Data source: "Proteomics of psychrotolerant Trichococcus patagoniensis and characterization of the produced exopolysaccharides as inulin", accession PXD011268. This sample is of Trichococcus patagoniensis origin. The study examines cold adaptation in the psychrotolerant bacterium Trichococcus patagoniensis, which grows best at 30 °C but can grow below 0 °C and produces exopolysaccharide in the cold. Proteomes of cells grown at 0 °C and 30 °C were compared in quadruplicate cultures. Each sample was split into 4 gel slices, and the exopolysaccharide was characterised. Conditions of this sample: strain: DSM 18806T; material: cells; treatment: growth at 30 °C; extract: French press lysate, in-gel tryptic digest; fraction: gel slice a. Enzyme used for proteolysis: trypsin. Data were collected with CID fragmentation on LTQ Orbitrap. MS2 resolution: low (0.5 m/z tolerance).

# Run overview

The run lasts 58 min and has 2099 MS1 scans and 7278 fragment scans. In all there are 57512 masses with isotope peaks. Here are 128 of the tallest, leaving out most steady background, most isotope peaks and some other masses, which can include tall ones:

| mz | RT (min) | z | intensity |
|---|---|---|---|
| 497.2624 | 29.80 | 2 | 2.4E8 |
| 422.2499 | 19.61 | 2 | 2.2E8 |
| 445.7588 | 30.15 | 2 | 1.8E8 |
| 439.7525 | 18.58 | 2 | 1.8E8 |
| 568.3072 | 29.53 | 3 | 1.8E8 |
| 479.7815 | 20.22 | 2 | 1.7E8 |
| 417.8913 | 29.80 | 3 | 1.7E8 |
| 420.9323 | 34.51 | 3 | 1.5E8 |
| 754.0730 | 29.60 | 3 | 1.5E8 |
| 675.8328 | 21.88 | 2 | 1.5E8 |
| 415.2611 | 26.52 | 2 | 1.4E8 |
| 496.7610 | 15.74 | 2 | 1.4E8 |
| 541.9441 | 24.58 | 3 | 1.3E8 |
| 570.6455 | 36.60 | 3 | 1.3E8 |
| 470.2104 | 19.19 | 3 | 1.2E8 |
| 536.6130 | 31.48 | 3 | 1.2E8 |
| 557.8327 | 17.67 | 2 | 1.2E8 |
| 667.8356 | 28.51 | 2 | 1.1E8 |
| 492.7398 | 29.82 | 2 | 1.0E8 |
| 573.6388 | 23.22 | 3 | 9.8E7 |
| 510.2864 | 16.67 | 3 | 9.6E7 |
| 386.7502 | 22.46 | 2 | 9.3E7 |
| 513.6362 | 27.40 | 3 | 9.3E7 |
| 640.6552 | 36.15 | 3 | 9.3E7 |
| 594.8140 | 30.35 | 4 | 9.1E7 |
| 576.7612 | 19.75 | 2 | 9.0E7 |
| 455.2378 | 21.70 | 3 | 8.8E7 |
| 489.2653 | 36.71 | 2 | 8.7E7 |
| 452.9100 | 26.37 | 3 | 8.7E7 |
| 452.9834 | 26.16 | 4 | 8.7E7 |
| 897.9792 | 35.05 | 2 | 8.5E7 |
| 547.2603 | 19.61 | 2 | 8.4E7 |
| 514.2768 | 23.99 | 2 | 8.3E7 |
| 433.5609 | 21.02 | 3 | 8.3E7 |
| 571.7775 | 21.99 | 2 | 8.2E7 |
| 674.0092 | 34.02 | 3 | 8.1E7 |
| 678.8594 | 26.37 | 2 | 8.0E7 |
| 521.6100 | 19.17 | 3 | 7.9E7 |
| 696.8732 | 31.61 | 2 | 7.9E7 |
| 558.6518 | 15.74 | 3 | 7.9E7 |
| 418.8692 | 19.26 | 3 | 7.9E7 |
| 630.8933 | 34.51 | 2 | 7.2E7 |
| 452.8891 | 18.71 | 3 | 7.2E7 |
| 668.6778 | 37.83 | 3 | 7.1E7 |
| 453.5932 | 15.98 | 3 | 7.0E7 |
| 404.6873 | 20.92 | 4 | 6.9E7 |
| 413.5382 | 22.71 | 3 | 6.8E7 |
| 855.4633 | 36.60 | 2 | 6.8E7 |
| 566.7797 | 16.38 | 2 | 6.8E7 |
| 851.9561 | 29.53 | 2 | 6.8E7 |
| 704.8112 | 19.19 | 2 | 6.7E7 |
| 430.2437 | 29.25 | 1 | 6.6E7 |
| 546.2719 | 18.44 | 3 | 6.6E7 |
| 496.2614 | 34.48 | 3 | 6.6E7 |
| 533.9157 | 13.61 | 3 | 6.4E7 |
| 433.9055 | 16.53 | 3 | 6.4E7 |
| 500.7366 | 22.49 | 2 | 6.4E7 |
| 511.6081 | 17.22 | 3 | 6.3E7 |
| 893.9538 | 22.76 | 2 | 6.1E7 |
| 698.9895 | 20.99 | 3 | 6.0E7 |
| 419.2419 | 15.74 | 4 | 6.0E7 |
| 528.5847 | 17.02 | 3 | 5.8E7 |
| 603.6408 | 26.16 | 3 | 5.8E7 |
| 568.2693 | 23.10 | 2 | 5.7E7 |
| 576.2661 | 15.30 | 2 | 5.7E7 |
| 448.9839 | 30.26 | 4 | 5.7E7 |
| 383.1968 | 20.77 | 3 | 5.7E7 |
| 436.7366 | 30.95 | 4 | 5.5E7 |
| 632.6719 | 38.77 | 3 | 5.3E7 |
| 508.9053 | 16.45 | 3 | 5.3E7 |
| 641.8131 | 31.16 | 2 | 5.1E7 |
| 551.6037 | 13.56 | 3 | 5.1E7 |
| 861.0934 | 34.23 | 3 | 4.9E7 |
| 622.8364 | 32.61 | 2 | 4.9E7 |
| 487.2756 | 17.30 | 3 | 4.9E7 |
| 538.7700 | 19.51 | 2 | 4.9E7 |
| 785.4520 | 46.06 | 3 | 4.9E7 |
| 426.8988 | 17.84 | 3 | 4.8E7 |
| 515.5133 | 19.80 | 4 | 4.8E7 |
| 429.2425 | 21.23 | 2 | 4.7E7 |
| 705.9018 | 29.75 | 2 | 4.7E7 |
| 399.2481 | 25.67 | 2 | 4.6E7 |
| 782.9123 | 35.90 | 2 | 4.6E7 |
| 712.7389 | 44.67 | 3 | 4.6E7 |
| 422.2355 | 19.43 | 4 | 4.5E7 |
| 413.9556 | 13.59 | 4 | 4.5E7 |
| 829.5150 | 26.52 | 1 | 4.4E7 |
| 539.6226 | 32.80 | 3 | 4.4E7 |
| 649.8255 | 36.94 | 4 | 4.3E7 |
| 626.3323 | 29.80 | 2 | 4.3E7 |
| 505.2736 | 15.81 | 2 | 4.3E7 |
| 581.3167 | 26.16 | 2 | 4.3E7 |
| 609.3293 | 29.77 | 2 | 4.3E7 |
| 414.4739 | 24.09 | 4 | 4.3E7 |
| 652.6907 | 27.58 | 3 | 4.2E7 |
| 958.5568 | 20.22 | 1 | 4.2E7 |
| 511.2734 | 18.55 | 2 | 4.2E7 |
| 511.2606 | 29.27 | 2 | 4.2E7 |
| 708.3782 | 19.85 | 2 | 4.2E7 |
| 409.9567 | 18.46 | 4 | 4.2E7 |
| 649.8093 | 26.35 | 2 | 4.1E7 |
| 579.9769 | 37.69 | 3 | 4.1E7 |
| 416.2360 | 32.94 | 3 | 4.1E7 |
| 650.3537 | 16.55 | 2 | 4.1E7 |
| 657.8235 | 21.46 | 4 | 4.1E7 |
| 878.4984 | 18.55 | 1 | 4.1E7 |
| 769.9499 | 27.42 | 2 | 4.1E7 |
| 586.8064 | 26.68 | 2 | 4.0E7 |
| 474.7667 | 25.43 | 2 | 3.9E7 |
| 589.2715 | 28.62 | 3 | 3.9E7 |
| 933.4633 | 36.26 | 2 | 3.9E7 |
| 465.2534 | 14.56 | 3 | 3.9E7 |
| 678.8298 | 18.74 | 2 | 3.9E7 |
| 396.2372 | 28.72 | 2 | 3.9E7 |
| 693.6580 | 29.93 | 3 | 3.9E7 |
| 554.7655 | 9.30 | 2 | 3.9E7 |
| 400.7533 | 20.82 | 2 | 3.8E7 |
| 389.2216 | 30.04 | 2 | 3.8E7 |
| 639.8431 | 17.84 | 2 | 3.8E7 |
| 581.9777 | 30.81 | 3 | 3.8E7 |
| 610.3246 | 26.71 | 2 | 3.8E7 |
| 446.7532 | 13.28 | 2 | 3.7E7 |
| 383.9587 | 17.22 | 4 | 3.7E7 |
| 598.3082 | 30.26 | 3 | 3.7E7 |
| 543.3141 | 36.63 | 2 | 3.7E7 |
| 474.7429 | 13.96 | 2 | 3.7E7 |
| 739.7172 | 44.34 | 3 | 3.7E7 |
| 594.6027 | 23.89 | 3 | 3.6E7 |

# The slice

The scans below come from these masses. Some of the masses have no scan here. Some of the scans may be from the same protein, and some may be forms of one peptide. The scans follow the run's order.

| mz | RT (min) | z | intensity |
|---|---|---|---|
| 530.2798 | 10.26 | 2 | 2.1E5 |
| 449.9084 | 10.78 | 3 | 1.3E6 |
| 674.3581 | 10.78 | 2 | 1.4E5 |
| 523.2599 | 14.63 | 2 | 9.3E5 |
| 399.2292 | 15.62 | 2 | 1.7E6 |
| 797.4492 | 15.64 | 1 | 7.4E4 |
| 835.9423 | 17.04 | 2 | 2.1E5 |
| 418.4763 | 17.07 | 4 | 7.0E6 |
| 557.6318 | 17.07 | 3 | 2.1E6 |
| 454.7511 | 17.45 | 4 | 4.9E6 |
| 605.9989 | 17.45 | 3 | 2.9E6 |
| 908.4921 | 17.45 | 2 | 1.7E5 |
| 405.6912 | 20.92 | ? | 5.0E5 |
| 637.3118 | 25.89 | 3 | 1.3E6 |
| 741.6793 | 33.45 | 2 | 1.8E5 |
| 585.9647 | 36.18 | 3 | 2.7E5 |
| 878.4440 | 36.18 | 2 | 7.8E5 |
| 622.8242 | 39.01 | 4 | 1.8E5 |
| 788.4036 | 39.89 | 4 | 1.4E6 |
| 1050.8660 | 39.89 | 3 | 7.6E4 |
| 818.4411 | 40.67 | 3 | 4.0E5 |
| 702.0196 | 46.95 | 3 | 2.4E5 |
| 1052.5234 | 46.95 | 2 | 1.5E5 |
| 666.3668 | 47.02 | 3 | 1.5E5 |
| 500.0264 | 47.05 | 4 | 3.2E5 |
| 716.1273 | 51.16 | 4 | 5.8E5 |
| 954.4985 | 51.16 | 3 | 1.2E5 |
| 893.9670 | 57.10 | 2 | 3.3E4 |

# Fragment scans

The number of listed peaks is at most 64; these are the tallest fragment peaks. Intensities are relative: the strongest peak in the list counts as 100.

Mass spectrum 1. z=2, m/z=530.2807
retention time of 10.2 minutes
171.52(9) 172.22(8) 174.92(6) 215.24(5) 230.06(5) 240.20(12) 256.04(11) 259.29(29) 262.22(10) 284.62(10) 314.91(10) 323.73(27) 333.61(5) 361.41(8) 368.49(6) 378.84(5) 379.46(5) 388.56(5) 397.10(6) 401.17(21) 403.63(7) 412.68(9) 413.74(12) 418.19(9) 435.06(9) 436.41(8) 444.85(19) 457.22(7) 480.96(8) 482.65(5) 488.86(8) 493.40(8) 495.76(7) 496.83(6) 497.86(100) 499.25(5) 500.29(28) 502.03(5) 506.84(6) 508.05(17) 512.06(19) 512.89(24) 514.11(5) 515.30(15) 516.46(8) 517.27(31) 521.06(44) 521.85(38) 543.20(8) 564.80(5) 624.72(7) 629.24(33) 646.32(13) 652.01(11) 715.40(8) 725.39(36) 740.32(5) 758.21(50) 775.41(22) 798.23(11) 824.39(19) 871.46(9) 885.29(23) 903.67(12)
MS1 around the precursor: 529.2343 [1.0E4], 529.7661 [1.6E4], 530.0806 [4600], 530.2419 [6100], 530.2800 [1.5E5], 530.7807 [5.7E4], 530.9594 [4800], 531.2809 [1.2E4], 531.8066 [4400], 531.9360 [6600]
Peak labels: 174.92: y1 +R; 262.22: y2 +S; 418.19: y3 +R; 517.27: y4 +V; 259.29: y4(2+); 646.32: y5 +E; 323.73: y5(2+); 775.41: y6 +E; 444.85: y7(2+) +I; 543.20: b5; 798.23: b7 +VR; 885.29: b8 +S; 401.17: y3-NH3; 499.25: y4-H2O; 500.29: y4-NH3; 629.24: y5-NH3; 871.46: y7-NH3; 397.10: b4-NH3; 521.06: p-H2O(2+)
Ranking:
1) GNIEEVRSR, 99%
From: Glutamine--fructose-6-phosphate aminotransferase [isomerizing] (glmS, A0A2T5INW7)

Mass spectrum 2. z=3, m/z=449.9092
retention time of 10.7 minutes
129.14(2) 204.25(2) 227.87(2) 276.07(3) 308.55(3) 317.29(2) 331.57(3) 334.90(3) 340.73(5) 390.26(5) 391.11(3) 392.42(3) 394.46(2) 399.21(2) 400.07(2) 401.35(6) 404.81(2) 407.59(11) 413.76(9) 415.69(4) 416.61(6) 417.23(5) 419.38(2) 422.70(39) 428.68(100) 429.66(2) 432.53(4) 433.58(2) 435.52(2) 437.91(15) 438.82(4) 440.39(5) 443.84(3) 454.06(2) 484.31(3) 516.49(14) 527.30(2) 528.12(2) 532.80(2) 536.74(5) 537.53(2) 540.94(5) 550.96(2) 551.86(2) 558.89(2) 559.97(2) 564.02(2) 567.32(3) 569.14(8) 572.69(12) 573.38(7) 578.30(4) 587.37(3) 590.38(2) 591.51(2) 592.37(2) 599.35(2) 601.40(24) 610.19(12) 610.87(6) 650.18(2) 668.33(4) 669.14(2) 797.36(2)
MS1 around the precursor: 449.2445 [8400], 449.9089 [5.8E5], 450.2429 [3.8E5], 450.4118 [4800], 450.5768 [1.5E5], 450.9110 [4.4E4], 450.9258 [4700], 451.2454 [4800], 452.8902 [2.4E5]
Peak labels: 204.25: y2 +GK; 567.32: y5 +LHL; 668.33: y6 +T; 334.90: y6(2+); 797.36: y7 +E; 340.73: b5(2+); 516.49: b8(2+) +TLH; 572.69: b9(2+) +L
Ranking:
1) M(ox)KM(ox)KETLHLGK, 99%
From: Isoleucine--tRNA ligase (ileS, A0A2T5IR36)

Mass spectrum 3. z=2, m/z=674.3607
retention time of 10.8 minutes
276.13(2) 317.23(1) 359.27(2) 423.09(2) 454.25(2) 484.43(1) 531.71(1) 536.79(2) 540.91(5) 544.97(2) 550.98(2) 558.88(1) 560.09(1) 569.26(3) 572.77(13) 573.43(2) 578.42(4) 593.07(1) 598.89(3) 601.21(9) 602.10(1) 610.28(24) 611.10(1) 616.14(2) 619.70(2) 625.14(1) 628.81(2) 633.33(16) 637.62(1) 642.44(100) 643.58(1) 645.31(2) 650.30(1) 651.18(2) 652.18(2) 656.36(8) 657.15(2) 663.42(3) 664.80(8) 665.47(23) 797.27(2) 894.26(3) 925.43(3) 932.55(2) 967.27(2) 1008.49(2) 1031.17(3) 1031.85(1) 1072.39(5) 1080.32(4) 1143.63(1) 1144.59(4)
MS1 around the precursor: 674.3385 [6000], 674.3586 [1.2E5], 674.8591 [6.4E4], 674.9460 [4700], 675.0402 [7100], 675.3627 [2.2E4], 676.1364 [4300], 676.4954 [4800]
Peak labels: 925.43: y8; 1072.39: y9 +M(ox); 276.13: b2 +M(ox)K; 423.09: b3 +M(ox); 894.26: b7; 1031.17: b8 +H; 1144.59: b9 +L; 572.77: b9(2+); 652.18: a5; 601.21: b10(2+) or y10(2+); 665.47: p-H2O(2+)
Ranking:
1) M(ox)KM(ox)KETLHLGK, 99%
From: Isoleucine--tRNA ligase (ileS, A0A2T5IR36)

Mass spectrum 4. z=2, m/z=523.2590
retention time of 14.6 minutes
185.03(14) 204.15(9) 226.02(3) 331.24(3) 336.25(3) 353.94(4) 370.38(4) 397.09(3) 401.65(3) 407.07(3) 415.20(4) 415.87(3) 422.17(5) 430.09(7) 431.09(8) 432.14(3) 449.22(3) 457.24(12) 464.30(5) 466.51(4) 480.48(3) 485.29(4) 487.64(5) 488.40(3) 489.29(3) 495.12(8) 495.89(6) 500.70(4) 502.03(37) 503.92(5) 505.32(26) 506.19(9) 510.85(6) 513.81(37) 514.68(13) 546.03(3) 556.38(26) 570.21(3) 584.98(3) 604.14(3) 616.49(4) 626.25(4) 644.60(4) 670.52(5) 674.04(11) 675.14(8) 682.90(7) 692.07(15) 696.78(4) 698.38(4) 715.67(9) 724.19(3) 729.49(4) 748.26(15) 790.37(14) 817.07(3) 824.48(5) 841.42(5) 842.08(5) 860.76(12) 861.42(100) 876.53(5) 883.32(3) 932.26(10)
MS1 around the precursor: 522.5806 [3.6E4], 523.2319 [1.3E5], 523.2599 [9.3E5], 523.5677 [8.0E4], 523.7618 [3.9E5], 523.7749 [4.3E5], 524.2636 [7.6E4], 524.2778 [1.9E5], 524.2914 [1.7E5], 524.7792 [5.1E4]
Peak labels: 204.15: y2 +GK; 790.37: y7; 861.42: y8 +A; 431.09: y8(2+); 932.26: y9 +A; 185.03: b2 +LA; 415.20: y4-NH3; 824.48: b8-H2O; 513.81: p-H2O(2+)
Ranking:
1) LAADENLDGK, 99%
From: Glutamine--fructose-6-phosphate aminotransferase [isomerizing] (glmS, A0A2T5INW7)

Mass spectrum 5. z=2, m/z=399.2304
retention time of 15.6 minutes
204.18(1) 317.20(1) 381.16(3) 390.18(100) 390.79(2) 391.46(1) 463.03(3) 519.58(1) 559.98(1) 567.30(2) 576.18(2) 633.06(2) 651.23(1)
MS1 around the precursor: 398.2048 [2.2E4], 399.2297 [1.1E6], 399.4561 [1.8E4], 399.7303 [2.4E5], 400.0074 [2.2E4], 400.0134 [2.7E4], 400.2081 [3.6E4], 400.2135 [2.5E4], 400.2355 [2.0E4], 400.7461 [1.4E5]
Peak labels: 204.18: y2 +GK; 317.20: y3 +L; 567.30: y5 +LH; 463.03: b4-H2O; 576.18: b5-H2O; 390.18: p-H2O(2+)
Ranking:
1) ETLHLGK, 99%
From: Isoleucine--tRNA ligase (ileS, A0A2T5IR36)

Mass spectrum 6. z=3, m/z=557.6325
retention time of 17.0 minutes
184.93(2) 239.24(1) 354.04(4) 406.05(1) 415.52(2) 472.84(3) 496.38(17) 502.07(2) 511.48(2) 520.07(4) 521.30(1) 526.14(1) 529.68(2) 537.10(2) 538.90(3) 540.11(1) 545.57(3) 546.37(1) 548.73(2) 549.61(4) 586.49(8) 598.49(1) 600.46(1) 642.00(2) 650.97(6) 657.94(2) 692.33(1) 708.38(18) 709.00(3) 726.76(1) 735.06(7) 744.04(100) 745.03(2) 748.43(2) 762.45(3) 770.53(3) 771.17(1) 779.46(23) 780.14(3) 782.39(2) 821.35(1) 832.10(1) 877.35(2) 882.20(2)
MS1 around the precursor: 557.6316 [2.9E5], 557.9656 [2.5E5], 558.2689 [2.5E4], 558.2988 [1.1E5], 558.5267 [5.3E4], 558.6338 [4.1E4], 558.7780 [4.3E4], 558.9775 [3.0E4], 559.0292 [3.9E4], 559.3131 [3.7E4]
Peak labels: 415.52: y7(2+); 586.49: y10(2+) +NLD; 650.97: y11(2+) +E; 708.38: y12(2+) +D; 744.04: y13(2+) +A; 496.38: y13(3+); 779.46: y14(2+) +A; 642.00: y11-H2O(2+); 735.06: y13-H2O(2+); 770.53: y14-H2O(2+)
Ranking:
1) LAADENLDGKEALRR, 99%
From: Glutamine--fructose-6-phosphate aminotransferase [isomerizing] (glmS, A0A2T5INW7)

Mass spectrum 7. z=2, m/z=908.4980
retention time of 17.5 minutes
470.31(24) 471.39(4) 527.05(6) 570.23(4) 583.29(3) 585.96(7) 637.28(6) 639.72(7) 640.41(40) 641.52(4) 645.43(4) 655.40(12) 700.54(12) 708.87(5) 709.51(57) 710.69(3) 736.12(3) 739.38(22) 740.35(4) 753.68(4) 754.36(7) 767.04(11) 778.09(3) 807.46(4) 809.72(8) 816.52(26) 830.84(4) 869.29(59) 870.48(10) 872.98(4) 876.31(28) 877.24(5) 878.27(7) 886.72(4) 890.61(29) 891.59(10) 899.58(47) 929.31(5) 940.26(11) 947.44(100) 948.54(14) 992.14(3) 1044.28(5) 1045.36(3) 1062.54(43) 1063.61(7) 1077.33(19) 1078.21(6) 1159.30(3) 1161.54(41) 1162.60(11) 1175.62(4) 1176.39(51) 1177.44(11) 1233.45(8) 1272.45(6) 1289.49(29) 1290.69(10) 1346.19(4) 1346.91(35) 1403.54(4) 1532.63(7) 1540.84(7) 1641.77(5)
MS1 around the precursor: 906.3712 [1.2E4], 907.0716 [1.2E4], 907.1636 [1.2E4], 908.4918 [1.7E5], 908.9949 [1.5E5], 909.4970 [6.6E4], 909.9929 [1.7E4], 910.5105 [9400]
Peak labels: 470.31: y4; 583.29: y5 +I; 640.41: y6 +G; 739.38: y7 +V; 876.31: y8 +H; 947.44: y9 +A; 1062.54: y10 +D; 1161.54: y11 +V; 1289.49: y12 +Q; 645.43: y12(2+); 709.51: y13(2+) +K; 1532.63: y14 +D; 767.04: y14(2+); 816.52: y15(2+) +V; 872.98: y16(2+) +I; 527.05: b5; 655.40: b6 +Q; 754.36: b7 +V; 869.29: b8 +D; 940.26: b9 +A; 1077.33: b10 +H; 1176.39: b11 +V; 1233.45: b12 +G; 1346.91: b13 +I; 1403.54: b14 +G; 1540.84: b15 +H; 1641.77: b16 +T; 929.31: y9-H2O; 700.54: y13-H2O(2+); 637.28: b6-H2O; 899.58: p-H2O(2+); 471.39: y4+i; 641.52: y6+i; 740.35: y7+i; 870.48: b8+i; 877.24: y8+i; 948.54: y9+i; 1063.61: y10+i; 1078.21: b10+i; 1162.60: y11+i; 1177.44: b11+i; 1290.69: y12+i
Ranking:
1) AIVDKQVDAHVGIGHTR, 99%
From: Glutamine--fructose-6-phosphate aminotransferase [isomerizing] (glmS, A0A2T5INW7)

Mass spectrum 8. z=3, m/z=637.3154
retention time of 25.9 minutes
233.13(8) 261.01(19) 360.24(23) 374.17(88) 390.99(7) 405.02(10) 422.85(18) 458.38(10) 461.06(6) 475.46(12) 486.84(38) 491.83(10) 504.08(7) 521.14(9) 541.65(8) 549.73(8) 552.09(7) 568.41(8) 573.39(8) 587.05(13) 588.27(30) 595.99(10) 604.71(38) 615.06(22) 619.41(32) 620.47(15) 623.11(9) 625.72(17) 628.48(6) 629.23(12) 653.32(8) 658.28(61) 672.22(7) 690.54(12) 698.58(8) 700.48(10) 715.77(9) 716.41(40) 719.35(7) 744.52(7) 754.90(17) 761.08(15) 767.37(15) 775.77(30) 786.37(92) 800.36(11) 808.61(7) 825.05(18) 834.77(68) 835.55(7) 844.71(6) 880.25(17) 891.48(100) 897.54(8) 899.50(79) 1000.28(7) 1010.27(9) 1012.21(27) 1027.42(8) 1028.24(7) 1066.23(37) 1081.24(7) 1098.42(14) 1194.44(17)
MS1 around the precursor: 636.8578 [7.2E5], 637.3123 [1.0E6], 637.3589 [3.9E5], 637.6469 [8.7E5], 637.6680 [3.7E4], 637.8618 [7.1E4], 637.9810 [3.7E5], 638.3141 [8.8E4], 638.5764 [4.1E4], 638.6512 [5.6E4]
Peak labels: 360.24: y3 +GQR; 588.27: y5 +ID; 716.41: y6 +Q; 422.85: y7(2+) +K; 690.54: y11(2+); 754.90: y12(2+) +E; 834.77: y13(2+) +C(cam); 891.48: y14(2+) +L; 405.02: b6(2+); 880.25: b7 +A; 1066.23: b8 +W; 1194.44: b9 +K; 775.77: b12(2+) +QID; 629.23: b5-NH3; 374.17: a3
Ranking:
1) KLC(cam)EDYAWKQIDGQR, 99%
From: Isoleucine--tRNA ligase (ileS, A0A2T5IR36)

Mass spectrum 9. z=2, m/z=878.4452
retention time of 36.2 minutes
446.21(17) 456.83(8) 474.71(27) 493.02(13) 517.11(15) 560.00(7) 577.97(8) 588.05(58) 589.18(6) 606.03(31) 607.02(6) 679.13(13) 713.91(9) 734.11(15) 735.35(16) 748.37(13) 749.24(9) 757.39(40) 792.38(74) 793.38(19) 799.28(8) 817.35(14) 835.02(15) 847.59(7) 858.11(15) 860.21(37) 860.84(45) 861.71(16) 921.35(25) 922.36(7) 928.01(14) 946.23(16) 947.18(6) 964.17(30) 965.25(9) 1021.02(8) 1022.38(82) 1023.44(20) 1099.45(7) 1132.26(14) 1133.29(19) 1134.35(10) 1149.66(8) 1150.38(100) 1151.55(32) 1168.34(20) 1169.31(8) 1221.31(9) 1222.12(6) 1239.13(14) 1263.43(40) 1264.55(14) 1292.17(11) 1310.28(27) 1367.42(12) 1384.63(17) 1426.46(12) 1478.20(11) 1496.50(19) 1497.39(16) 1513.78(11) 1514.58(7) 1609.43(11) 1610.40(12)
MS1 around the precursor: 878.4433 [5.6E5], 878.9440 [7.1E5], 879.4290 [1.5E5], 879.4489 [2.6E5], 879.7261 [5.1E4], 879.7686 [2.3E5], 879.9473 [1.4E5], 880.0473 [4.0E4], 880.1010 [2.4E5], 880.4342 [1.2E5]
Peak labels: 446.21: y4; 517.11: y5 +A; 588.05: y6 +A; 735.35: y7 +F; 792.38: y8 +G; 921.35: y9 +E; 1022.38: y10 +T; 1150.38: y11 +Q; 1263.43: y12 +I; 1426.46: y13 +Y; 713.91: y13(2+); 1513.78: y14 +S; 757.39: y14(2+); 493.02: b4; 606.03: b5 +I; 734.11: b6 +Q; 835.02: b7 +T; 964.17: b8 +E; 1168.34: b10 +GF; 1310.28: b12 +AA; 1367.42: b13 +G; 1496.50: b14 +E; 1133.29: y11-NH3; 748.37: y14-H2O(2+); 817.35: b7-H2O; 946.23: b8-H2O; 1221.31: b11-H2O; 577.97: a5; 589.18: y6+i; 607.02: b5+i; 793.38: y8+i; 922.36: y9+i; 965.25: b8+i; 1023.44: y10+i; 1134.35: y11-NH3+i; 1151.55: y11+i; 1169.31: b10+i; 1222.12: b11-H2O+i; 1264.55: y12+i; 1497.39: b14+i; 1514.58: y14+i
Ranking:
1) EISYIQTEGFAAGELK, 99%
From: Glutamine--fructose-6-phosphate aminotransferase [isomerizing] (glmS, A0A2T5INW7)

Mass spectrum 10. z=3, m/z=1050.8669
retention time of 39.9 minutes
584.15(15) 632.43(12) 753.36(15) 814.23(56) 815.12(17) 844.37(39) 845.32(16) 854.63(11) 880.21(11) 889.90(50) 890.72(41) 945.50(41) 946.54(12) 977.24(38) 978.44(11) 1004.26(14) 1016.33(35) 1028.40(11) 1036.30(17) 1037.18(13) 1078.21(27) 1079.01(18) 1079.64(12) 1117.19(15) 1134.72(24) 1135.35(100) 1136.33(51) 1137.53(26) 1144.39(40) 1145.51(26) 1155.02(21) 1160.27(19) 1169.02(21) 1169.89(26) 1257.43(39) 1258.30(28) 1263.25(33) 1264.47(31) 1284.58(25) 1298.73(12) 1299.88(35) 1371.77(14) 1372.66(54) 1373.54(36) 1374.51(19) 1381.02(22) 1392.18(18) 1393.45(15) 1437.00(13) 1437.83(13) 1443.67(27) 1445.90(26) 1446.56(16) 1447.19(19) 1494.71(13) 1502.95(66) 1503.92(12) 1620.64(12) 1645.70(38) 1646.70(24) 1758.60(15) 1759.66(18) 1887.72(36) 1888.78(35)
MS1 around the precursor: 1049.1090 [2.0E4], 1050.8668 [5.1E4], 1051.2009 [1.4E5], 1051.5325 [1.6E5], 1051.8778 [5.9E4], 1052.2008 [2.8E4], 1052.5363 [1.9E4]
Peak labels: 814.23: y6; 977.24: y7 +Y; 1078.21: y8 +T; 1135.35: y9 +G; 1263.25: y10 +K; 753.36: y12(2+) +LE; 1620.64: y13 +D; 854.63: y14(2+) +S; 889.90: y15(2+) +A; 1004.26: y17(2+) +ID; 584.15: b5; 844.37: b7 +PY; 945.50: b8 +T; 1016.33: b9 +A; 1144.39: b10 +Q; 1257.43: b11 +I; 1372.66: b12 +D; 1443.67: b13 +A; 1645.70: b15 +SD; 1758.60: b16 +L; 880.21: b16(2+); 1887.72: b17 +E; 1169.02: b21(2+); 1381.02: b24(2+) +PYY; 1445.90: b25(2+) +M; 1502.95: b26(2+) +L; 1437.00: b25-H2O(2+); 815.12: y6+i; 845.32: b7+i; 946.54: b8+i; 978.44: y7+i; 1136.33: y9+i; 1145.51: b10+i; 1258.30: b11+i; 1373.54: b12+i; 1646.70: b15+i; 1759.66: b16+i; 1888.78: b17+i
Ranking:
1) TVIRNPYTAQIDASDLEKGTYPYYMLK, 99%
From: Glutamine--fructose-6-phosphate aminotransferase [isomerizing] (glmS, A0A2T5INW7)

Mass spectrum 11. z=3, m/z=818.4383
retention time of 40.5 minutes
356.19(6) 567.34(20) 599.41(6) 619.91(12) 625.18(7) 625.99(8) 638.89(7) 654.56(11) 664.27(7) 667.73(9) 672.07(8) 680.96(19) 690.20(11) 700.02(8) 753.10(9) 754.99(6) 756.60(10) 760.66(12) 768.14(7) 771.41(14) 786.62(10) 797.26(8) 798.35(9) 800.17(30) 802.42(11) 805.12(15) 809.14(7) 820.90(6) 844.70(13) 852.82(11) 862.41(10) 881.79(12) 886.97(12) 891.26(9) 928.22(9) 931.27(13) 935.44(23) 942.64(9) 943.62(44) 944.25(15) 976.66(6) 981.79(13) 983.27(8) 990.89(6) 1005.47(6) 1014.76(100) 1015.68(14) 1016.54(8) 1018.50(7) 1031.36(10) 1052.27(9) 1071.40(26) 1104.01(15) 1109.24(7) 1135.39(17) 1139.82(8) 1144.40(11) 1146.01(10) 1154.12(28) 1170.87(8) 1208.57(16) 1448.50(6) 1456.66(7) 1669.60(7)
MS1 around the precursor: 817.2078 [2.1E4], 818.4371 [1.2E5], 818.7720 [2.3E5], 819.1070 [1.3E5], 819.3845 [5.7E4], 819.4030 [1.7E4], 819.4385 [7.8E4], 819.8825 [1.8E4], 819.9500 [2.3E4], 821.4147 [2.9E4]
Peak labels: 567.34: y5; 931.27: y8 +SYN; 1014.76: y18(2+); 1135.39: y20(2+) +QI; 1170.87: y21(2+) +A; 805.12: b15(2+); 886.97: b16(2+) +Y; 943.62: b17(2+) +N; 1154.12: b21(2+); 356.19: y3-NH3; 664.27: y6-NH3; 1005.47: y18-H2O(2+); 753.10: b7 or b14-H2O(2+); 935.44: b17-NH3(2+) or b17-H2O(2+); 1071.40: y19(2+) or b10-NH3
Ranking:
1) IAQIPTEVHVASEFSYNPPLLK, 99%
From: Glutamine--fructose-6-phosphate aminotransferase [isomerizing] (glmS, A0A2T5INW7)

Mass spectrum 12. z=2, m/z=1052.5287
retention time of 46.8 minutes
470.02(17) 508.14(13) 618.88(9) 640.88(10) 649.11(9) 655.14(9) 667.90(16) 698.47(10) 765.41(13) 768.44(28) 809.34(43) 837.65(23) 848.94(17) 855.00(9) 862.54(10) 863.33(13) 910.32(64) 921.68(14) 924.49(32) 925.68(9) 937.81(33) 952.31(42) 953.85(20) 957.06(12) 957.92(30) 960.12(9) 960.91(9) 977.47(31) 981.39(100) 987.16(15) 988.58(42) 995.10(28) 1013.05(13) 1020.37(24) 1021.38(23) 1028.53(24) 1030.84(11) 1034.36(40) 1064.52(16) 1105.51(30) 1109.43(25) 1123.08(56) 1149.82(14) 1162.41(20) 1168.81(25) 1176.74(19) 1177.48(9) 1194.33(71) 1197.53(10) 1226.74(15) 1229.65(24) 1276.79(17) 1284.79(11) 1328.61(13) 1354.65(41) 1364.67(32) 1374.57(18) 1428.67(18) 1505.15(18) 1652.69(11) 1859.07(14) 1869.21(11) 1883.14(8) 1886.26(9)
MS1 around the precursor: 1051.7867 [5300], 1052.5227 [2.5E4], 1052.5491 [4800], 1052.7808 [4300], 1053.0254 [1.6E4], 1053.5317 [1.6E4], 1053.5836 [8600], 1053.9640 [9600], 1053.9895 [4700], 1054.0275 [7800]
Peak labels: 910.32: y8; 981.39: y9 +A; 1109.43: y10 +Q; 863.33: y16(2+); 809.34: b8; 924.49: b9 +D; 1194.33: b12 +AQA; 1652.69: b16; 1162.41: y11-H2O; 508.14: b5-H2O; 977.47: b10-H2O; 1105.51: b11-H2O; 1177.48: b12-NH3; 925.68: b9+i
Ranking:
1) GSYAFALVDAQAPDVFYAAK, 90%
From: Glutamine--fructose-6-phosphate aminotransferase [isomerizing] (glmS, A0A2T5INW7)

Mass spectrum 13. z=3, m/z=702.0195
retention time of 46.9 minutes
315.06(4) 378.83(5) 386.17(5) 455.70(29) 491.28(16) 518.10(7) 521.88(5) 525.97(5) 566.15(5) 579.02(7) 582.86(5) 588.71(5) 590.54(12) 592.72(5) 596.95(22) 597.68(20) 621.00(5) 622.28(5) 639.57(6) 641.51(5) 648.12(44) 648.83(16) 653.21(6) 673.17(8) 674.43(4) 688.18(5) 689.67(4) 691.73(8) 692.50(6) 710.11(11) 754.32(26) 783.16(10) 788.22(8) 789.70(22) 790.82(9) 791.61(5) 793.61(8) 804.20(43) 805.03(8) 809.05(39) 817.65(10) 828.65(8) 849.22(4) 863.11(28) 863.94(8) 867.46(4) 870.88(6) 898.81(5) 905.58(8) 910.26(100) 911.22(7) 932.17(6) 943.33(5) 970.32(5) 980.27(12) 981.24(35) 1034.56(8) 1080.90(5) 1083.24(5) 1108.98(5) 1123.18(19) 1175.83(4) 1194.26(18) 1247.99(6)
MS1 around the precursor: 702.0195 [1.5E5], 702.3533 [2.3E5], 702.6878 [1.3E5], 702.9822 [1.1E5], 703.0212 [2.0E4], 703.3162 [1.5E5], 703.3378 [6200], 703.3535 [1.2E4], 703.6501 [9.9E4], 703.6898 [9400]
The same neutral mass as scan 12, at another charge and at about the same time. The peaks in common include that scan's b8, b12, y8, y9 and y16(2+).
Peak labels: 910.26: y8; 455.70: y8(2+); 981.24: y9 +A; 491.28: y9(2+); 590.54: y11(2+) +AQ; 648.12: y12(2+) +D; 754.32: y14(2+) +LV; 789.70: y15(2+) +A; 863.11: y16(2+) +F; 898.81: y17(2+) +A; 980.27: y18(2+) +Y; 378.83: b4; 525.97: b5 +F; 596.95: b6 +A; 710.11: b7 +L; 809.05: b8 +V; 1123.18: b11 +DAQ; 1194.26: b12 +A; 597.68: b12(2+); 579.02: b6-H2O; 817.65: b16-H2O(2+); 911.22: y8+i
Ranking:
1) GSYAFALVDAQAPDVFYAAK, 99%
From: Glutamine--fructose-6-phosphate aminotransferase [isomerizing] (glmS, A0A2T5INW7)

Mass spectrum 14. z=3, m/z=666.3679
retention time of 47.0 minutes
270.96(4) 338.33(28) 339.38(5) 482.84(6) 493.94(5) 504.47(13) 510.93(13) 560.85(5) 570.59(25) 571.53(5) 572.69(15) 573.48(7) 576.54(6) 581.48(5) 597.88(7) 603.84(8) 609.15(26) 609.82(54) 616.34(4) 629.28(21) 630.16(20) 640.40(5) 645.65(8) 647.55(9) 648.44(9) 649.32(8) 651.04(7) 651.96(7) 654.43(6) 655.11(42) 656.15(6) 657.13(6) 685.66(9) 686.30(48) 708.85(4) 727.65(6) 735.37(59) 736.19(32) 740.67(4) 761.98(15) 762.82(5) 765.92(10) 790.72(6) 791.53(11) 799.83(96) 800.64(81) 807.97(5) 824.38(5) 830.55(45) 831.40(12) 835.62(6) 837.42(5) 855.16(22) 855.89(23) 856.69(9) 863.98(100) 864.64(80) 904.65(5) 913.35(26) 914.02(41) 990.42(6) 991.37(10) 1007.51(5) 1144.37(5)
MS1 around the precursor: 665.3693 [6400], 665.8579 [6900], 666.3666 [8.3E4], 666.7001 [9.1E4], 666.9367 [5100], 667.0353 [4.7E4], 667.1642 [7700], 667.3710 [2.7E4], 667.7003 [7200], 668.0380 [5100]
Peak labels: 338.33: y2 +YR; 837.42: y6; 1007.51: y8 +GL; 504.47: y8(2+); 629.28: y10(2+) +LH; 686.30: y11(2+) +L; 735.37: y12(2+) +V; 799.83: y13(2+) +E; 863.98: y14(2+) +Q; 913.35: y15(2+) +V; 609.82: y15(3+); 647.55: y16(3+) +N; 270.96: b3 +GNV; 645.65: b12(2+); 765.92: b14(2+) +KL; 830.55: b15(2+) +E; 855.16: y14-H2O(2+)
Ranking:
1) GNVQEVLLHGLEKLEYR, 99%
From: Glutamine--fructose-6-phosphate aminotransferase [isomerizing] (glmS, A0A2T5INW7)

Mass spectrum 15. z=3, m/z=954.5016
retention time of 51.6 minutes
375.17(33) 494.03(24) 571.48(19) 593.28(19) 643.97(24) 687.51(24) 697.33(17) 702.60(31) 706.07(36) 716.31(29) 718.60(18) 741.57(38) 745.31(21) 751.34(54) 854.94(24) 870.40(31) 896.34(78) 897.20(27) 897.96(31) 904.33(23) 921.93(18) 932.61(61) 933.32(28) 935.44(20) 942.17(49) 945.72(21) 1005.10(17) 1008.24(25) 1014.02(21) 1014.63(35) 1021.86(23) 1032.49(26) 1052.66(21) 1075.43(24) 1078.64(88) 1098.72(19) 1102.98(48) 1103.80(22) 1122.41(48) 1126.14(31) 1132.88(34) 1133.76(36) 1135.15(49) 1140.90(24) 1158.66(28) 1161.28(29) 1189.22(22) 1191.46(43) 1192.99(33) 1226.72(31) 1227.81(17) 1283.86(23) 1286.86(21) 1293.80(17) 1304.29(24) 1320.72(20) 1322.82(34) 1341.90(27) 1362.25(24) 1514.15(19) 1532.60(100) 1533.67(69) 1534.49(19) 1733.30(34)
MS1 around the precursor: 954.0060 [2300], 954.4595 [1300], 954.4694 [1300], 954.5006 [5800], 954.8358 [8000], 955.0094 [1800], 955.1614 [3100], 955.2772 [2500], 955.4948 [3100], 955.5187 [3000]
Peak labels: 904.33: y8; 1032.49: y9 +Q; 870.40: y16(2+); 1014.02: y19(2+) +EGT; 1078.64: y20(2+) +E; 1135.15: y21(2+) +I; 1191.46: y22(2+) +L; 1226.72: y23(2+) +A; 1283.86: y24(2+) +I; 593.28: b6; 706.07: b7 +I; 1122.41: b11; 1293.80: b25(2+); 1005.10: y19-H2O(2+); 716.31: b14(2+) or y13(2+)
Ranking:
1) HGTIALIEEGTPVLAIITQADM(ox)ASHTR, 99%
From: Glutamine--fructose-6-phosphate aminotransferase [isomerizing] (glmS, A0A2T5INW7)

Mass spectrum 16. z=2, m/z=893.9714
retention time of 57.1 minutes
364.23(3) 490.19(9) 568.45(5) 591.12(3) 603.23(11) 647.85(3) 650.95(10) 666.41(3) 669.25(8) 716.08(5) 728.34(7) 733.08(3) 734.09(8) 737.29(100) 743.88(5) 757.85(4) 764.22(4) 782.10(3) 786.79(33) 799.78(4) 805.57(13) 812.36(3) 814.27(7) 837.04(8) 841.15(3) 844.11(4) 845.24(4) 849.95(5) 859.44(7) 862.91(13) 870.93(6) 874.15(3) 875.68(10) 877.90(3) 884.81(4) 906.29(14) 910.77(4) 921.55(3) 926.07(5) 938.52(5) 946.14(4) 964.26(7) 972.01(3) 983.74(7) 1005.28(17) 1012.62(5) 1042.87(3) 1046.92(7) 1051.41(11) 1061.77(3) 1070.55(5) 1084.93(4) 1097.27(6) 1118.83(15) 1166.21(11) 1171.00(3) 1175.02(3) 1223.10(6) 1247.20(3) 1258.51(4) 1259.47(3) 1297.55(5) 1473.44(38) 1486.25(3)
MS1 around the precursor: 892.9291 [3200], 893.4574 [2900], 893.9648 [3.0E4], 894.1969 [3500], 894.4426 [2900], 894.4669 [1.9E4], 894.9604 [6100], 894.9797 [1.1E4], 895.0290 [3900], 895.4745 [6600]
Peak labels: 490.19: y4; 603.23: y5 +L; 734.09: y6 +M; 805.57: y7 +A; 906.29: y8 +T; 1005.28: y9 +V; 1473.44: y13; 737.29: y13(2+); 786.79: y14(2+) +V; 669.25: b6; 1297.55: b12; 764.22: b7-H2O
Ranking:
1) LTVPEELVTAMLEADR, 99%
From: Glutamine--fructose-6-phosphate aminotransferase [isomerizing] (glmS, A0A2T5INW7)

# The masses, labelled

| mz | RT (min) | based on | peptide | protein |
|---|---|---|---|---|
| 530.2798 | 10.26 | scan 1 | GNIEEVRSR | glmS |
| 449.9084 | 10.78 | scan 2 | M(ox)KM(ox)KETLHLGK | ileS |
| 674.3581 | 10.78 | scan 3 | M(ox)KM(ox)KETLHLGK | ileS |
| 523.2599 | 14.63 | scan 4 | LAADENLDGK | glmS |
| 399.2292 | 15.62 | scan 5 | ETLHLGK | ileS |
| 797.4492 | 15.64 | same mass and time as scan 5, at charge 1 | ETLHLGK | ileS |
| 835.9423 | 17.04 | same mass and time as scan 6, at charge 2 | LAADENLDGKEALRR | glmS |
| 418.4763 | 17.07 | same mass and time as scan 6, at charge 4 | LAADENLDGKEALRR | glmS |
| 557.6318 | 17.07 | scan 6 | LAADENLDGKEALRR | glmS |
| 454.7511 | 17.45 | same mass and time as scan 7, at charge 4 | AIVDKQVDAHVGIGHTR | glmS |
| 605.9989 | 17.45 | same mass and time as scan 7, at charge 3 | AIVDKQVDAHVGIGHTR | glmS |
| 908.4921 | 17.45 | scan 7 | AIVDKQVDAHVGIGHTR | glmS |
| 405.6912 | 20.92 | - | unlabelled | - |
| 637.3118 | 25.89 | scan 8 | KLC(cam)EDYAWKQIDGQR | ileS |
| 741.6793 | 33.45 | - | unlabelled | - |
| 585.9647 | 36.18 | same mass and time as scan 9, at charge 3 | EISYIQTEGFAAGELK | glmS |
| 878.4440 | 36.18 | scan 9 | EISYIQTEGFAAGELK | glmS |
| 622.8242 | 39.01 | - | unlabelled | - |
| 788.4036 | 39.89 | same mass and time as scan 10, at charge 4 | TVIRNPYTAQIDASDLEKGTYPYYMLK | glmS |
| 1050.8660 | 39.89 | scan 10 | TVIRNPYTAQIDASDLEKGTYPYYMLK | glmS |
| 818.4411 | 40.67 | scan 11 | IAQIPTEVHVASEFSYNPPLLK | glmS |
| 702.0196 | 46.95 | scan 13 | GSYAFALVDAQAPDVFYAAK | glmS |
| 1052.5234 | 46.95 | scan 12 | GSYAFALVDAQAPDVFYAAK | glmS |
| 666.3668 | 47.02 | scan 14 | GNVQEVLLHGLEKLEYR | glmS |
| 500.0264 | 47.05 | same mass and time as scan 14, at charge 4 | GNVQEVLLHGLEKLEYR | glmS |
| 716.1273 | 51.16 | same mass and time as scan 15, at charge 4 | HGTIALIEEGTPVLAIITQADM(ox)ASHTR | glmS |
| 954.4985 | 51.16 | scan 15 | HGTIALIEEGTPVLAIITQADM(ox)ASHTR | glmS |
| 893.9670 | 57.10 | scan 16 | LTVPEELVTAMLEADR | glmS |

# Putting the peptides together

- Scans 1, 4, 6, 7, 9, 10, 11, 12, 13, 14, 15 and 16: 11 peptides of Glutamine--fructose-6-phosphate aminotransferase [isomerizing] (glmS, A0A2T5INW7). These scans cover residues 11-27, 57-73, 135-149, 156-175, 230-256, 279-294, 317-338 and 486-537 of its 602 residues.
- Scans 2, 3, 5 and 8: 3 peptides of Isoleucine--tRNA ligase (ileS, A0A2T5IR36). These scans cover residues 1-11 and 122-136 of its 926 residues.